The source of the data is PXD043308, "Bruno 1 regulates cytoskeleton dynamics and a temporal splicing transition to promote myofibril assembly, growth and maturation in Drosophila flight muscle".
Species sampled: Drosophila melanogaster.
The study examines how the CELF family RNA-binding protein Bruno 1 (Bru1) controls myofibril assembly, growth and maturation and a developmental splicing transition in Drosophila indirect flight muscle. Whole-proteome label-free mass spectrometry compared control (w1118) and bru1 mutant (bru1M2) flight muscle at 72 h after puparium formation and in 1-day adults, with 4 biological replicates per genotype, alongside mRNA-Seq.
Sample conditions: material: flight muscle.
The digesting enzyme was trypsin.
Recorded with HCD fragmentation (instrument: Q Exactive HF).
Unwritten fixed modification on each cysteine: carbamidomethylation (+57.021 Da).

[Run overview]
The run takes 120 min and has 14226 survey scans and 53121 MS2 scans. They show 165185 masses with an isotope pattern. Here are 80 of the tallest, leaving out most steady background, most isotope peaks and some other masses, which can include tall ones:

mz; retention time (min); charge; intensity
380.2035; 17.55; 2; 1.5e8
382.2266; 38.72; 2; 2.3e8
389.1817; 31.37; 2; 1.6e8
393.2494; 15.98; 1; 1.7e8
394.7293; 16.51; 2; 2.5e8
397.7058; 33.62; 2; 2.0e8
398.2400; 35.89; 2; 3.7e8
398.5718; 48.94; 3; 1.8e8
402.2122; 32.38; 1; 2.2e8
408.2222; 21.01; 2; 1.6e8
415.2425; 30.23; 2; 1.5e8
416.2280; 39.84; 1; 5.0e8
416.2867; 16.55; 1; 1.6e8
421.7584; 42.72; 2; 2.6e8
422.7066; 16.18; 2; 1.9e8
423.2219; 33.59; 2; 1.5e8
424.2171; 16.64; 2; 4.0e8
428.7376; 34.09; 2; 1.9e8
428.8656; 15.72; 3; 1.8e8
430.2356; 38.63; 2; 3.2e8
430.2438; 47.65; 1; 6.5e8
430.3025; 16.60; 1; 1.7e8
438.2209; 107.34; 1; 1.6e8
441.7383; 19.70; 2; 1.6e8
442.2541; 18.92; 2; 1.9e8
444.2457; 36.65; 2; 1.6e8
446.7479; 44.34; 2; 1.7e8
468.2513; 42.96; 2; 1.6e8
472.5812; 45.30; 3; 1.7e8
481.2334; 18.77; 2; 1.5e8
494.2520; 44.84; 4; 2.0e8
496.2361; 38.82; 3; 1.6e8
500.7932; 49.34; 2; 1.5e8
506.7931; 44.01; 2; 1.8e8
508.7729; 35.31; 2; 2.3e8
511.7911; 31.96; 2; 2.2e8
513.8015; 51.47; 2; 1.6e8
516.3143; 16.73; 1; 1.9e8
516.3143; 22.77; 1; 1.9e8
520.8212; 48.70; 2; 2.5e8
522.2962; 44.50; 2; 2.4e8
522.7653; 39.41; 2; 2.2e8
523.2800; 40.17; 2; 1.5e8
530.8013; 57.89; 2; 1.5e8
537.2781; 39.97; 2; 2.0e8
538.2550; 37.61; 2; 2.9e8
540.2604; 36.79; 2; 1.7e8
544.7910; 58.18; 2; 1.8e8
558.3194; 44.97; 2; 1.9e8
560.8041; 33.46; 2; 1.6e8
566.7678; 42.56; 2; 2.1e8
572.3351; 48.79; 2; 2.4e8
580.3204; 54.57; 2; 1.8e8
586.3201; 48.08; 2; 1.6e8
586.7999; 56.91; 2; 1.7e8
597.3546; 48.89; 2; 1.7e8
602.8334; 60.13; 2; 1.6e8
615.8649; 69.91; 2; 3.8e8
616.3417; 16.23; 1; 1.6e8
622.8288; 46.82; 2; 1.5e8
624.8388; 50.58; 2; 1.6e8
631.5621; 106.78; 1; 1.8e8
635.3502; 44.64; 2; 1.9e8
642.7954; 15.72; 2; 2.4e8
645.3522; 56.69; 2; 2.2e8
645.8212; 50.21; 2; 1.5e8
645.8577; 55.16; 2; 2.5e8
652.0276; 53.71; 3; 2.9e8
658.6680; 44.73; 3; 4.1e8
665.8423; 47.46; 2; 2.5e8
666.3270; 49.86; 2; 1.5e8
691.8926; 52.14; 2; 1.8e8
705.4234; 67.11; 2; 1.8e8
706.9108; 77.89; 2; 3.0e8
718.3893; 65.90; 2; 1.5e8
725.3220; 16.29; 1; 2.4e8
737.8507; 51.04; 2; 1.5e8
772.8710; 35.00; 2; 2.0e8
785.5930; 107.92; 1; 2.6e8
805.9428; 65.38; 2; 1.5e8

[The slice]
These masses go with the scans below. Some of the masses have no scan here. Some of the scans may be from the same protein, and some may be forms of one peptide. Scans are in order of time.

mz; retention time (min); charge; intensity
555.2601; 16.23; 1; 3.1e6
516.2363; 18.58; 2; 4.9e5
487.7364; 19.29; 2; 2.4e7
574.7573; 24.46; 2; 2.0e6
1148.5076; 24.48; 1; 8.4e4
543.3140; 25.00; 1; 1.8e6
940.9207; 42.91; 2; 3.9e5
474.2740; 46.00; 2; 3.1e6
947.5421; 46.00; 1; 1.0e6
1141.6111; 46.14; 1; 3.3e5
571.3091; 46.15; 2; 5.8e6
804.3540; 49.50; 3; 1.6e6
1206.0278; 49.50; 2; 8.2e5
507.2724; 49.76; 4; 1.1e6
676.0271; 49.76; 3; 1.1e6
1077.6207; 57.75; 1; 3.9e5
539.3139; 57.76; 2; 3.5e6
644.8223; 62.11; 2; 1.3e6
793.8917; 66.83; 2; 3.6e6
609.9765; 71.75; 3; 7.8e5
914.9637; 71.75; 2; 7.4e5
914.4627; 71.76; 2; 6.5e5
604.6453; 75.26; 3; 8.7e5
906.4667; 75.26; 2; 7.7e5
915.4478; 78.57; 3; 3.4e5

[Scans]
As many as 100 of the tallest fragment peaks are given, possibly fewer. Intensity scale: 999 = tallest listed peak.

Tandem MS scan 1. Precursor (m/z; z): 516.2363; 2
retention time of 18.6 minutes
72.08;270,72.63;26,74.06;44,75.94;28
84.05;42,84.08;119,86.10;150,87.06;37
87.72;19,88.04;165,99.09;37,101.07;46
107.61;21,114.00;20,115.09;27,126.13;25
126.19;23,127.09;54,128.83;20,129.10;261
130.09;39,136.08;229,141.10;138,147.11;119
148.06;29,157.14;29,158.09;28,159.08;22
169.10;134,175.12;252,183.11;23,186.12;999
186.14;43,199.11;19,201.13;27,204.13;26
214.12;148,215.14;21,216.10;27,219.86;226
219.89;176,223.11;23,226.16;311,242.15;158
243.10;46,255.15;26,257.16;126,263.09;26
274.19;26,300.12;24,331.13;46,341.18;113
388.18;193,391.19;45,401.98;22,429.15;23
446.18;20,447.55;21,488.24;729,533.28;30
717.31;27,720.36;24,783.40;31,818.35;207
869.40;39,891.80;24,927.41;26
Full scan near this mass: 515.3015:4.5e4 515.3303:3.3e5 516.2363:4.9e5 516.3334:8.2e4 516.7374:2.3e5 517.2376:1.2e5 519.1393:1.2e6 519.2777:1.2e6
Plausible peptides:
* NVTNDPKDE 0.99
From: Cytochrome c oxidase subunit 7C, mitochondrial (COX7CL, A0A0B4LF36)
Peak annotations:
y1	148.06
y2	263.09
y3	391.19
y4	488.24
y6	717.31
y7	818.35
b2	214.12
a1	87.06
a2	186.12
int(TND)	331.13
int(DPK)	341.18
imm. V	72.08
imm. T	74.06
imm. E-H2O	84.05
imm. K-NH3	84.08
imm. D	88.04

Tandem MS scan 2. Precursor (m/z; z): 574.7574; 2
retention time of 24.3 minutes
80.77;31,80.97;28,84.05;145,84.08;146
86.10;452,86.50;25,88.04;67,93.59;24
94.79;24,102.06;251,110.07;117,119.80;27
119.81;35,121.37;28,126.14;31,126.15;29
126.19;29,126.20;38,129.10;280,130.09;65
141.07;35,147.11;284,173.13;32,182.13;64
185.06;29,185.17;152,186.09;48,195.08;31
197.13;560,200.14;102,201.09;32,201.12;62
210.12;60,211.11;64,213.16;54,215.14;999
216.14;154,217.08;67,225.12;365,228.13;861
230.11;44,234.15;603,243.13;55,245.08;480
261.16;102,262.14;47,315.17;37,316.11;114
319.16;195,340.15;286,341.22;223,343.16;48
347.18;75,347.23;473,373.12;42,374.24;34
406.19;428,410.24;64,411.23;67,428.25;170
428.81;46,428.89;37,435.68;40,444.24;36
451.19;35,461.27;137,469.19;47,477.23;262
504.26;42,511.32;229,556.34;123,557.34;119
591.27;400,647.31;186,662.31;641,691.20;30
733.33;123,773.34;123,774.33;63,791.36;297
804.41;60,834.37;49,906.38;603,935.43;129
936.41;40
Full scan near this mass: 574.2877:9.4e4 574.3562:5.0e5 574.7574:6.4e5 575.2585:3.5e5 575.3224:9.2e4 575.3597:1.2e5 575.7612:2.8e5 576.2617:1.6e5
Plausible peptides:
* ELDEANASGDK 0.99
From: Acetyl-CoA carboxylase, isoform A (Acc, A1Z784)
Peak annotations:
y1	147.11
y2	262.14
y3	319.16
y4	406.19
y5	477.23
y6	591.27
y7	662.31
y8	791.36
y9	906.38
b2	243.13
y1-H2O	129.10
y1-NH3	130.09
y5-H2O++	230.11
y8-H2O	773.34
y8-NH3	774.33
b2-H2O	225.12
b3-H2O	340.15
b4-H2O	469.19
a1	102.06
a2	215.14
int(AN)	186.09
int(EA)	201.09
int(DE-CO)	217.08
int(DE)	245.08
int(DEA)	316.11
imm. E-H2O	84.05
imm. K-NH3	84.08
imm. L/I	86.10
imm. D	88.04

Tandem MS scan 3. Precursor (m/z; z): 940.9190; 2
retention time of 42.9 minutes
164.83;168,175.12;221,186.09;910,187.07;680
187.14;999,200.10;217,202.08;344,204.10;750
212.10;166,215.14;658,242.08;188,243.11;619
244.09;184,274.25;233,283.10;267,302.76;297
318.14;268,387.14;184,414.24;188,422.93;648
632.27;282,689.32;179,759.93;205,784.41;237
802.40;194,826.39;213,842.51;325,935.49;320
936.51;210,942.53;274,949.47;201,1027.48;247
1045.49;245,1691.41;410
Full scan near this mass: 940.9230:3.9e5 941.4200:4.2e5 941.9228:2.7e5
Plausible peptides:
* TLAQM[+15.9949]QLNEETSNSNQG 0.90
From: Acetyl-CoA carboxylase, isoform A (Acc, A1Z784)
Peak annotations:
y2	204.10
y3	318.14
b2	215.14
b4	414.24
b6	689.32
b7	802.40
b9	1045.49
y2-H2O	186.09
y2-NH3	187.07
b7-H2O	784.41
b9-H2O	1027.48
a2	187.14

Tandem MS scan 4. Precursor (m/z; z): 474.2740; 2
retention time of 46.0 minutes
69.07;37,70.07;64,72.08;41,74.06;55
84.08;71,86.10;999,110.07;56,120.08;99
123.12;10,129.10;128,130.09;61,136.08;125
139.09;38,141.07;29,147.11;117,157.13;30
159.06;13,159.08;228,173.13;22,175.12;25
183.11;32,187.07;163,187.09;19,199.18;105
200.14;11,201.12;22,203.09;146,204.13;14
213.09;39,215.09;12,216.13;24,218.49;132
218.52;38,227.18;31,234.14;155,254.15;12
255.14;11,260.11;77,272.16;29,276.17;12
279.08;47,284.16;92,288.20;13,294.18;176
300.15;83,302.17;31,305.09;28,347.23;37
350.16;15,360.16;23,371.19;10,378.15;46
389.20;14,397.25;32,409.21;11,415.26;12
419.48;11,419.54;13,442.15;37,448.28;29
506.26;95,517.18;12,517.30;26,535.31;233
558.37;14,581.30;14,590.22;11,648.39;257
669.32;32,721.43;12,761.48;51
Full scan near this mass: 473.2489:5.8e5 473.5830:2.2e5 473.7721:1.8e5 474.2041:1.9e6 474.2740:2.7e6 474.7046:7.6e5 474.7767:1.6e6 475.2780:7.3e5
Plausible peptides:
* DAIISTISK 0.99
From: Acetyl-CoA carboxylase, isoform A (Acc, A1Z784)
Peak annotations:
y1	147.11
y2	234.14
y3	347.23
y4	448.28
y5	535.31
y6	648.39
y7	761.48
b2	187.07
b3	300.15
y1-H2O	129.10
y1-NH3	130.09
y2-H2O	216.13
y5-H2O	517.30
a2	159.08
a3	272.16
int(IS-CO)	173.13
int(IS-H2O)	183.11
int(II-CO)	199.18
int(IS)	201.12
int(II)	227.18
int(IST-H2O)	284.16
int(IST)	302.17
int(STIS)	389.20
int(IIST)	415.26
imm. T	74.06
imm. K-NH3	84.08
imm. L/I	86.10
Probably co-isolated: M[+15.9949]MYPDFK/2 at m/z 474.20, with b2 279.08, y2 294.18, y3 409.21, b3 442.15, y4 506.26, y5 669.32

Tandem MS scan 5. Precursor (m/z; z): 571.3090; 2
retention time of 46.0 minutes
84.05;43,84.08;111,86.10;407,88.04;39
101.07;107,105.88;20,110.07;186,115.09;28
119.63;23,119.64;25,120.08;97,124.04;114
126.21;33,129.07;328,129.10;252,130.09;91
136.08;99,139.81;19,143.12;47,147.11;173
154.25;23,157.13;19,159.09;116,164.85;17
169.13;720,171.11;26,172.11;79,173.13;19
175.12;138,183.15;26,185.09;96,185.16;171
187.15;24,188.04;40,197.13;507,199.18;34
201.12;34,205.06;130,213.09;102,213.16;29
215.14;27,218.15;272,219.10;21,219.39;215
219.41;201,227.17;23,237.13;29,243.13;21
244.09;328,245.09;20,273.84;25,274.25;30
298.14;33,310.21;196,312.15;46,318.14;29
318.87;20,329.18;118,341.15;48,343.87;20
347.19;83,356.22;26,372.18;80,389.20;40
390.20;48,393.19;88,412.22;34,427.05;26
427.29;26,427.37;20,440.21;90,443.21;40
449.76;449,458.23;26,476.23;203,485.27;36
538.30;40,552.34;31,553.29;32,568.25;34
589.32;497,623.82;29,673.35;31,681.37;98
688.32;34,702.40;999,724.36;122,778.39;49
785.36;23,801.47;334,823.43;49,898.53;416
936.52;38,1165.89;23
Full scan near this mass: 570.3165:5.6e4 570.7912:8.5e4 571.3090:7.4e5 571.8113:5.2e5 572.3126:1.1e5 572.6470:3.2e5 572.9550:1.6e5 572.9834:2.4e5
Plausible peptides:
* AGDPVILEEAK 0.99
From: Aldo-keto reductase 1B (Ar1, M9PF61)
Peak annotations:
y1	147.11
y2	218.15
y3	347.19
y4	476.23
y5	589.32
y6	702.40
y7	801.47
y8	898.53
y8++	449.76
b2	129.07
b3	244.09
b4	341.15
b5	440.21
b6	553.29
y1-H2O	129.10
y1-NH3	130.09
y2-NH3	201.12
y3-H2O	329.18
y4-H2O	458.23
a2	101.07
a5	412.22
int(PV-CO)	169.13
int(DP-CO)	185.09
int(VI-CO)	185.16
int(PV)	197.13
int(IL-CO)	199.18
int(DP)	213.09
int(VI)	213.16
int(LE-CO)	215.14
int(IL)	227.17
int(LE)	243.13
int(PVI)	310.21
int(DPV)	312.15
int(ILE)	356.22
int(LEE)	372.18
int(LEEA)	443.21
imm. E-H2O	84.05
imm. K-NH3	84.08
imm. L/I	86.10
imm. D	88.04

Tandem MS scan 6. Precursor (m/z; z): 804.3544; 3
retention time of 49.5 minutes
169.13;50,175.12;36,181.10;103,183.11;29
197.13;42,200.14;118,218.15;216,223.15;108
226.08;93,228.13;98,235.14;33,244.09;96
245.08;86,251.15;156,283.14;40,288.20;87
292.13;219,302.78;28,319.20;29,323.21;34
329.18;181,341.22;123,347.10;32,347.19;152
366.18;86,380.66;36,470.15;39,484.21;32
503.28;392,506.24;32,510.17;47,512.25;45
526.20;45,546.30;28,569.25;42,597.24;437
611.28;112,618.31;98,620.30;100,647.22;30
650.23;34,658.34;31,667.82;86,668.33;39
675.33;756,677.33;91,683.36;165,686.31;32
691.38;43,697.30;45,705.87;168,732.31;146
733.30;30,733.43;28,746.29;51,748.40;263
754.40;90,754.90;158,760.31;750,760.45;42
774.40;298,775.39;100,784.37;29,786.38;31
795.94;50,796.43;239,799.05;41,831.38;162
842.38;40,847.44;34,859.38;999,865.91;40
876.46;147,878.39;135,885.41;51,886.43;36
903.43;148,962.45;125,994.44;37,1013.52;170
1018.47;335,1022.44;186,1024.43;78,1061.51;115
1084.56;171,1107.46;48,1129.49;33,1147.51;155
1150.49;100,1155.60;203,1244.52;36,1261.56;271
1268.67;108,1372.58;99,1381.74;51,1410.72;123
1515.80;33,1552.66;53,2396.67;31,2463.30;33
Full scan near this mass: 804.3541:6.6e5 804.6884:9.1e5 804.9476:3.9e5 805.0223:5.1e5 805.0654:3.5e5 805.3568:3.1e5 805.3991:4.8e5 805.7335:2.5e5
Plausible peptides:
* HIDCAYVYQNEDEVGDGVEAK 0.99
From: Aldo-keto reductase 1B (Ar1, M9PF61)
Peak annotations:
y2	218.15
y3	347.19
y5	503.28
y6	618.31
y7	675.33
y8	774.40
y9	903.43
y10	1018.47
y11	1147.51
y12	1261.56
y14	1552.66
b2	251.15
b3	366.18
b4	526.20
b5	597.24
b6	760.31
b6++	380.66
b7	859.38
b8	1022.44
b9	1150.49
b11++	697.30
y2-H2O	200.14
y3-H2O	329.18
y11-H2O	1129.49
y12-NH3	1244.52
y13-NH3	1372.58
y13-H2O++	686.31
b12-NH3++	746.29
b18-NH3++	1024.43
a2	223.15
a5	569.25
a6	732.31
a7	831.38
a8	994.44
int(NE-H2O)	226.08
int(NE)	244.09
int(ED)	245.08
int(YQ)	292.13
int(DCAY)	510.17

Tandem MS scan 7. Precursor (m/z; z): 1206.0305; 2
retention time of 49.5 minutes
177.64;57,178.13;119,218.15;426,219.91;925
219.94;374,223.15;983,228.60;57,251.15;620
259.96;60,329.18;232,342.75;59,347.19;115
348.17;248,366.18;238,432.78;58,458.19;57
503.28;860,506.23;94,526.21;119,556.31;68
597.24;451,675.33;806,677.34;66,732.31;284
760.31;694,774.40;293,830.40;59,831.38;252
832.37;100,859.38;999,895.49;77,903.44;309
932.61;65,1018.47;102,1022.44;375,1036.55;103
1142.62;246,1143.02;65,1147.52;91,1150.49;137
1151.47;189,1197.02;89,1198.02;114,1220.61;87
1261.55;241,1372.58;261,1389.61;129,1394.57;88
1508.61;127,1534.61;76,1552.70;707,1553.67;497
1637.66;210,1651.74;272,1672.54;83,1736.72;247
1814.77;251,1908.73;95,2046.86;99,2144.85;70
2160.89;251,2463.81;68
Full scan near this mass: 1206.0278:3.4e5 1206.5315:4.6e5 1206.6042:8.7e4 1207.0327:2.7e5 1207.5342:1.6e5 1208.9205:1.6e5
The same neutral mass as scan 6, at another charge and at about the same time. The peaks in common include scan 6's y2, y3, y5, y7, y8, y9, y10 and y12.
Plausible peptides:
* HIDCAYVYQNEDEVGDGVEAK 0.99
From: Aldo-keto reductase 1B (Ar1, M9PF61)
Peak annotations:
y2	218.15
y3	347.19
y5	503.28
y7	675.33
y8	774.40
y9	903.44
y10	1018.47
y12	1261.55
y13	1389.61
y15	1651.74
y19	2160.89
b2	251.15
b3	366.18
b4	526.21
b5	597.24
b6	760.31
b7	859.38
b8	1022.44
b9	1150.49
b12	1508.61
b13	1637.66
b14	1736.72
y3-H2O	329.18
y13-NH3	1372.58
b3-H2O	348.17
b18-H2O	2046.86
a2	223.15
a6	732.31
a7	831.38
parent-H2O++	1197.02

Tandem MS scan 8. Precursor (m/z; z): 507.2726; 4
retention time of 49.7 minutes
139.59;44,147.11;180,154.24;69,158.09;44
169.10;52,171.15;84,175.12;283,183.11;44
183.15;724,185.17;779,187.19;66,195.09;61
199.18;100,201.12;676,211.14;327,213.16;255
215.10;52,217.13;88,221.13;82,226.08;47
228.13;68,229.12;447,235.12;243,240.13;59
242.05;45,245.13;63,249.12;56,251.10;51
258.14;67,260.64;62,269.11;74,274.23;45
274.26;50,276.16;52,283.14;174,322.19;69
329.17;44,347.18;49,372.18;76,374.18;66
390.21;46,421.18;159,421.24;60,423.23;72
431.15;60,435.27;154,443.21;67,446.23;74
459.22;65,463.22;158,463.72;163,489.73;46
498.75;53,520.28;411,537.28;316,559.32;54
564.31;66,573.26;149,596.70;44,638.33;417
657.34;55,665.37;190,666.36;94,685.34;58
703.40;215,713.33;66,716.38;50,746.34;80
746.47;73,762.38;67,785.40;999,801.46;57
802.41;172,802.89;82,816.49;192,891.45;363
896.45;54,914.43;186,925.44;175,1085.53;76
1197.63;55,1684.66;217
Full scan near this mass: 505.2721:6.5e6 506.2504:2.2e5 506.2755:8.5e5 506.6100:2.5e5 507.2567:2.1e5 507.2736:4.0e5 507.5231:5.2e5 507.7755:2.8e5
Plausible peptides:
* LVPLLNQYGHPHHPFEK 0.99
From: Aldo-keto reductase 1B (Ar1, M9PF61)
Peak annotations:
y1	147.11
y2	276.16
y3	423.23
y4	520.28
y4++	260.64
y5	657.34
y5++	329.17
y7	891.45
y7++	446.23
y9	1085.53
y16+++	638.33
b2	213.16
y2-H2O	258.14
a2	185.17
int(HPH)	372.18
int(PFE)	374.18

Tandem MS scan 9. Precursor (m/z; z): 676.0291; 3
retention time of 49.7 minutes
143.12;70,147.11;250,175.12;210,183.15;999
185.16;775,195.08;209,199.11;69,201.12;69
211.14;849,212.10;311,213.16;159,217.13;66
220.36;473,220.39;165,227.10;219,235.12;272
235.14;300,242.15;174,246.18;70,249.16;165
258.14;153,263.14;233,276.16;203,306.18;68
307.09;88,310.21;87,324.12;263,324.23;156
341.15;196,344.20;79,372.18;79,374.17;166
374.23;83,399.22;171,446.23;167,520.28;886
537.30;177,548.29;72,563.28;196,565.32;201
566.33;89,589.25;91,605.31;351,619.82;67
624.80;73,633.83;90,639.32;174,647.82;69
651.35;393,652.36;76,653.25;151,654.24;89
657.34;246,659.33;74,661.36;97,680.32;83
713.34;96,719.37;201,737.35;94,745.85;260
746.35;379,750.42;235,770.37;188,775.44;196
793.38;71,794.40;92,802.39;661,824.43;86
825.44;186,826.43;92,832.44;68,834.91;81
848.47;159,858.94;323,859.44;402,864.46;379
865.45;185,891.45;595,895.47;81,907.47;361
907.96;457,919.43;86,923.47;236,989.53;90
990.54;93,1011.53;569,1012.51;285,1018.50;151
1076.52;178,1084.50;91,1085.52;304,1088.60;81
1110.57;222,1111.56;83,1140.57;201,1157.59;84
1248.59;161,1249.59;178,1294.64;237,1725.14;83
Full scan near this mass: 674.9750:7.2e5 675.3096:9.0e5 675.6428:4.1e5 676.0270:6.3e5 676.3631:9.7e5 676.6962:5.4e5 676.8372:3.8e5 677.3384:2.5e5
Same neutral mass as scan 8, at another charge and at about the same time. The peaks in common include that scan's b2, y1, y2, y4, y5, y7 and y7++.
Plausible peptides:
* LVPLLNQYGHPHHPFEK 0.99
From: Aldo-keto reductase 1B (Ar1, M9PF61)
Peak annotations:
y1	147.11
y2	276.16
y4	520.28
y5	657.34
y6	794.40
y7	891.45
y7++	446.23
y10	1248.59
y10++	624.80
y12++	745.85
y13++	802.39
y14++	858.94
y15++	907.47
y15+++	605.31
b2	213.16
b3	310.21
y2-H2O	258.14
y5-H2O	639.32
y11-NH3++	680.32
y13-H2O++	793.38
a2	185.16
int(PLL)	324.23
int(HPH)	372.18
int(PFE)	374.17
int(PLLNQ)	566.33
y12++ isotope	746.35
y14++ isotope	859.44
y15++ isotope	907.96
y10 isotope	1249.59

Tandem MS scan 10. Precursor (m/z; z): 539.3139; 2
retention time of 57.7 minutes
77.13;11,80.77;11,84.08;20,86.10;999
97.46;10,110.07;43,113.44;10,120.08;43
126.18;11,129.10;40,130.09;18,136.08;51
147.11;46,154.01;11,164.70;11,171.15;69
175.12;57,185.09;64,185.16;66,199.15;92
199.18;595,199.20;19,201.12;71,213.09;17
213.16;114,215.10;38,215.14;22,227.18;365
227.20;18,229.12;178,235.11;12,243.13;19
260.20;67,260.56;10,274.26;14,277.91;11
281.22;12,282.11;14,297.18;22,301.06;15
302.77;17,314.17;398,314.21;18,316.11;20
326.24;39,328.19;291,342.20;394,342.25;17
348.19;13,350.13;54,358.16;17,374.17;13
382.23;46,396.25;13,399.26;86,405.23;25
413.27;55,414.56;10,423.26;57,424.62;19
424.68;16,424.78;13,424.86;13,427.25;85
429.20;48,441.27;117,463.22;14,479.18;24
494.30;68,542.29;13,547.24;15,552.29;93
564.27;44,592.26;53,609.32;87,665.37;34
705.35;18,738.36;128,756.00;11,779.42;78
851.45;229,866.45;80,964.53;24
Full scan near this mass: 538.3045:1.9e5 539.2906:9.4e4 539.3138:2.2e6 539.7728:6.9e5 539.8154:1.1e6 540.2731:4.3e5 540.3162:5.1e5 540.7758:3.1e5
Plausible peptides:
* LLLEDAYIK 0.99
From: Acetyl-CoA carboxylase, isoform A (Acc, A1Z784)
Peak annotations:
y1	147.11
y2	260.20
y3	423.26
y4	494.30
y5	609.32
y6	738.36
y7	851.45
y8	964.53
b2	227.18
y1-H2O	129.10
y1-NH3	130.09
a2	199.18
int(LE-CO)	215.14
int(AY)	235.11
int(LE)	243.13
int(EDA)	316.11
int(AYI)	348.19
int(DAY)	350.13
int(LED)	358.16
int(LEDA)	429.20
int(DAYI)	463.22
int(EDAY)	479.18
imm. K-NH3	84.08
imm. L/I	86.10
imm. Y	136.08

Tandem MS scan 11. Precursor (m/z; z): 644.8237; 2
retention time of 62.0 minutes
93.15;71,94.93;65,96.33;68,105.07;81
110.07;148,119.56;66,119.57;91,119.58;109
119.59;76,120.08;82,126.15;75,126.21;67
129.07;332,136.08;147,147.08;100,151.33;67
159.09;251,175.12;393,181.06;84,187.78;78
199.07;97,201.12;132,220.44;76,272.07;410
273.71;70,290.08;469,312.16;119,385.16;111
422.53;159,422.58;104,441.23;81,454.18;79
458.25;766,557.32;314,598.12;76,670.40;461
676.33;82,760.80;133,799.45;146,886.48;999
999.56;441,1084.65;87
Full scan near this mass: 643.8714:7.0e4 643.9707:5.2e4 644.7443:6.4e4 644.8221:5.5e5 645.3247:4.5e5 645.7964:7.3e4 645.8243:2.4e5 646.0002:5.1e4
Plausible peptides:
* ECISEIVPWR 0.99
From: Acetyl-CoA carboxylase, isoform A (Acc, A1Z784)
Peak annotations:
y1	175.12
y3	458.25
y4	557.32
y5	670.40
y6	799.45
y7	886.48
y8	999.56
b2	290.08
y3-NH3	441.23
b2-H2O	272.07
b3-H2O	385.16
int(IS)	201.12
imm. W	159.09

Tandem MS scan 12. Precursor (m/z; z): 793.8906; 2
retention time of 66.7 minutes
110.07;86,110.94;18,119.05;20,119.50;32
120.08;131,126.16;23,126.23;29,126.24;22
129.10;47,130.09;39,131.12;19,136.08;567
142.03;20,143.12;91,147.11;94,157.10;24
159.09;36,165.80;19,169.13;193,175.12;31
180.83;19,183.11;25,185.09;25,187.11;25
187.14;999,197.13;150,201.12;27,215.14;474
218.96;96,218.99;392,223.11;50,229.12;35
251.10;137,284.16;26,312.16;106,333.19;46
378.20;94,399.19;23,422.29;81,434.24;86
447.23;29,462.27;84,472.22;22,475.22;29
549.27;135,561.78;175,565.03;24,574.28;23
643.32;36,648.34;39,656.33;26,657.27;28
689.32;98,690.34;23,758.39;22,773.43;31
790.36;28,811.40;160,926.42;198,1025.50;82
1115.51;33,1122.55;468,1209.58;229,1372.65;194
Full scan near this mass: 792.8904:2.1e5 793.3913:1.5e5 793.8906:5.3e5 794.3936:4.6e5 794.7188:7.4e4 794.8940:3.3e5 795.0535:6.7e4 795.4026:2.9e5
Plausible peptides:
* TLYSPVDYVDTWK 0.99
From: Aldo-keto reductase 1B (Ar1, M9PF61)
Peak annotations:
y1	147.11
y2	333.19
y3	434.24
y4	549.27
y5	648.34
y6	811.40
y7	926.42
y8	1025.50
y9	1122.55
y9++	561.78
y10	1209.58
y11	1372.65
b2	215.14
b3	378.20
y1-H2O	129.10
y1-NH3	130.09
b2-H2O	197.13
b4-H2O	447.23
a2	187.14
int(SP-CO)	157.10
int(SP)	185.09
int(YS-CO)	223.11
int(YS)	251.10
int(SPV)	284.16
int(PVD)	312.16
int(SPVD)	399.19
int(PVDY)	475.22
int(PVDYVD)	689.32
imm. Y	136.08
imm. W	159.09

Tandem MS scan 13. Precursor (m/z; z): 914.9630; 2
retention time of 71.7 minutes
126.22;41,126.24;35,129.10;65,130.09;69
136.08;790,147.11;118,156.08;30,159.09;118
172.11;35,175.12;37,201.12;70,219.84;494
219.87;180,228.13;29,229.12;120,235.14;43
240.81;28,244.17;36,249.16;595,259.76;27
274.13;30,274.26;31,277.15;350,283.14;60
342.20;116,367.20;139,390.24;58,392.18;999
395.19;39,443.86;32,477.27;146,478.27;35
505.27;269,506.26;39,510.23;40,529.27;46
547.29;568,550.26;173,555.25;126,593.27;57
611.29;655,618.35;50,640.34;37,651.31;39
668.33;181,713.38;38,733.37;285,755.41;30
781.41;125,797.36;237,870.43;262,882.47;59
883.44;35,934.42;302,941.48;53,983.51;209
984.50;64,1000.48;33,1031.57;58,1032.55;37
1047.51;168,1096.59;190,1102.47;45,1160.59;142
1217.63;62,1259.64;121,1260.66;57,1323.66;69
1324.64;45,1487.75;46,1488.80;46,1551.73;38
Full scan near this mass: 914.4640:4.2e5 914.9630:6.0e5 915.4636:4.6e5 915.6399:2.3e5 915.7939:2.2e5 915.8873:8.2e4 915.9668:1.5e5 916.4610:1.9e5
Plausible peptides:
* YLDLYLIHWPM[+15.9949]GYK isolated at M+1 0.99
From: Aldo-keto reductase 1B (Ar1, M9PF61)
Peak annotations:
y1	147.11
y3	367.20
y5	611.29
y6	797.36
y7	934.42
y8	1047.51
y9	1160.59
y10	1323.66
b2	277.15
b3	392.18
b4	505.27
b5	668.33
b6	781.41
b9	1217.63
y1-H2O	129.10
y1-NH3	130.09
y5-CH4SO	547.29
y6-CH4SO	733.37
y7-CH4SO	870.43
y8-CH4SO	983.51
y9-CH4SO	1096.59
a2	249.16
a4	477.27
a5	640.34
int(LD-CO)	201.12
int(LD)	229.12
int(LDL)	342.20
int(LYL)	390.24
imm. Y	136.08
imm. W	159.09

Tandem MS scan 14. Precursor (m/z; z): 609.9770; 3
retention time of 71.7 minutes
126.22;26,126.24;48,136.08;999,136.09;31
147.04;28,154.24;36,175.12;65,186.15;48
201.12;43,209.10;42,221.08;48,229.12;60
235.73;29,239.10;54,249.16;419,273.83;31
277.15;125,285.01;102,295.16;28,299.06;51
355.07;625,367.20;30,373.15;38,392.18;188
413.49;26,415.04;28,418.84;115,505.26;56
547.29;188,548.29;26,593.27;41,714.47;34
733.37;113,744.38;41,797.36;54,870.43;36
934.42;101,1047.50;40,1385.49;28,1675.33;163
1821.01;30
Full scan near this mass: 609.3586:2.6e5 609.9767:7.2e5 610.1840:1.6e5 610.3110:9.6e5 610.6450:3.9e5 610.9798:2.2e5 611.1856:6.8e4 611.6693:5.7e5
Plausible peptides:
* YLDLYLIHWPM[+15.9949]GYK 0.99
From: Aldo-keto reductase 1B (Ar1, M9PF61)
Peak annotations:
y3	367.20
y6	797.36
y7	934.42
y8	1047.50
b2	277.15
b3	392.18
b4	505.26
y7-CH4SO	870.43
a2	249.16
int(LD-CO)	201.12
int(LD)	229.12
imm. Y	136.08

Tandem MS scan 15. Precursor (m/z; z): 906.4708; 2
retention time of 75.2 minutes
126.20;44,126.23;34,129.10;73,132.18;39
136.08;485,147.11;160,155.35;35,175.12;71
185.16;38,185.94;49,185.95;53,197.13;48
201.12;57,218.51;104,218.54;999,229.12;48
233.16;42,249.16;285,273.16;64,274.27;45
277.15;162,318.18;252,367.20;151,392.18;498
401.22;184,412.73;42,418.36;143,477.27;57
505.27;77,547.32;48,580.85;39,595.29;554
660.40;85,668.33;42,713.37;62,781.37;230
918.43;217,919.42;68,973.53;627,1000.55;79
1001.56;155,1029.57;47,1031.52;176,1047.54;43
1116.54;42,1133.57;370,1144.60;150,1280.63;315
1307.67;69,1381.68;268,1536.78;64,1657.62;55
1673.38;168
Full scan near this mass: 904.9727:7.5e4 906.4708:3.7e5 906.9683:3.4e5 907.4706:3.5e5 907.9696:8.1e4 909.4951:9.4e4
Relative to scan 14, the neutral mass is about 15.98 Da lighter. Shared peaks include that scan's b2, b3, b4 and y3. Shifted by that mass: scan 14's y6 to 781.37, y7 to 918.43, y8 to 1031.52.
Plausible peptides:
* YLDLYLIHWPMGYK 0.90
From: Aldo-keto reductase 1B (Ar1, M9PF61)
Peak annotations:
y1	147.11
y3	367.20
y5	595.29
y6	781.37
y7	918.43
y8	1031.52
y9	1144.60
y10	1307.67
b2	277.15
b3	392.18
b4	505.27
b5	668.33
y1-H2O	129.10
a2	249.16
a4	477.27
imm. Y	136.08

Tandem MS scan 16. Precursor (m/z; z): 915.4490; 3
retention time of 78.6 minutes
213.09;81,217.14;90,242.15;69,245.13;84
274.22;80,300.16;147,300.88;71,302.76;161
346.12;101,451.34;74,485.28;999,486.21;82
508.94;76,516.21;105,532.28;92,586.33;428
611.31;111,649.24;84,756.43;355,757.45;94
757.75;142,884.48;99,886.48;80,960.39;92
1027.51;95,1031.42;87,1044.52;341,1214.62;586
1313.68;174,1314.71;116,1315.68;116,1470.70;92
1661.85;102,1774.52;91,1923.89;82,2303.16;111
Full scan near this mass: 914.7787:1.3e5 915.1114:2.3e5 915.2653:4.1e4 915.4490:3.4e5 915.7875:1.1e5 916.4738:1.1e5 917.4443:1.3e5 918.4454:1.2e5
Plausible peptides:
* MLEDCPDVALDAVVGLCQGLTPVNR isolated at M+2 0.90
From: Acetyl-CoA carboxylase, isoform A (Acc, A1Z784)
Peak annotations:
y4	485.28
y5	586.33
y7	756.43
y8	884.48
y9	1044.52
y11	1214.62
y12	1313.68
b2	245.13
b5	649.24
b8	960.39
b9	1031.42
y9-NH3	1027.51
a2	217.14
int(PD)	213.09
int(ALD)	300.16
int(CQG)	346.12
int(PDVALD)	611.31

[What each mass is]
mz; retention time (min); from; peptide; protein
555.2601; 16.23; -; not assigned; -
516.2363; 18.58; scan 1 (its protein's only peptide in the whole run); NVTNDPKDE; COX7CL (rests on one peptide)
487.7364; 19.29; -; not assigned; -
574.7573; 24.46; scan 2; ELDEANASGDK; Acc
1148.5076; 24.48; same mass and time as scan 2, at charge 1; ELDEANASGDK; Acc
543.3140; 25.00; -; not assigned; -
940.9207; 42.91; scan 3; TLAQM[+15.9949]QLNEETSNSNQG; Acc
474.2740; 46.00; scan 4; DAIISTISK; Acc
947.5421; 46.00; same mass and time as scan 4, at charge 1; DAIISTISK; Acc
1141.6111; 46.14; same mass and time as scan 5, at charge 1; AGDPVILEEAK; Ar1
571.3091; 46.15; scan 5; AGDPVILEEAK; Ar1
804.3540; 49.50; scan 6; HIDCAYVYQNEDEVGDGVEAK; Ar1
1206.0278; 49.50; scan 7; HIDCAYVYQNEDEVGDGVEAK; Ar1
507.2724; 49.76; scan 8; LVPLLNQYGHPHHPFEK; Ar1
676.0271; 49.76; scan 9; LVPLLNQYGHPHHPFEK; Ar1
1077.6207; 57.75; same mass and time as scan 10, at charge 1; LLLEDAYIK; Acc
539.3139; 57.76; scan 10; LLLEDAYIK; Acc
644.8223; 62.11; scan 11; ECISEIVPWR; Acc
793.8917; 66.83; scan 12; TLYSPVDYVDTWK; Ar1
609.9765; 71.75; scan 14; YLDLYLIHWPM[+15.9949]GYK; Ar1
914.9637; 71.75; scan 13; YLDLYLIHWPM[+15.9949]GYK isolated at M+1; Ar1
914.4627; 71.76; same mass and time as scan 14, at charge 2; YLDLYLIHWPM[+15.9949]GYK; Ar1
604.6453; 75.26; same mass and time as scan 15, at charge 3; YLDLYLIHWPMGYK; Ar1
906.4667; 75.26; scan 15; YLDLYLIHWPMGYK; Ar1
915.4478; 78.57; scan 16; MLEDCPDVALDAVVGLCQGLTPVNR isolated at M+2; Acc

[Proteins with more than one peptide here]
- Scans 2, 3, 4, 10, 11 and 16: 6 peptides of Acetyl-CoA carboxylase, isoform A (Acc, A1Z784). These scans cover residues 2281-2291, 2333-2342, 2355-2363, 2427-2460 and 2466-2482 of its 2482 residues.
- Scans 5, 6, 7, 8, 9, 12, 13, 14 and 15: 5 peptides of Aldo-keto reductase 1B (Ar1, M9PF61). These scans cover residues 77-97, 139-152, 166-178, 256-266 and 331-347 of its 350 residues.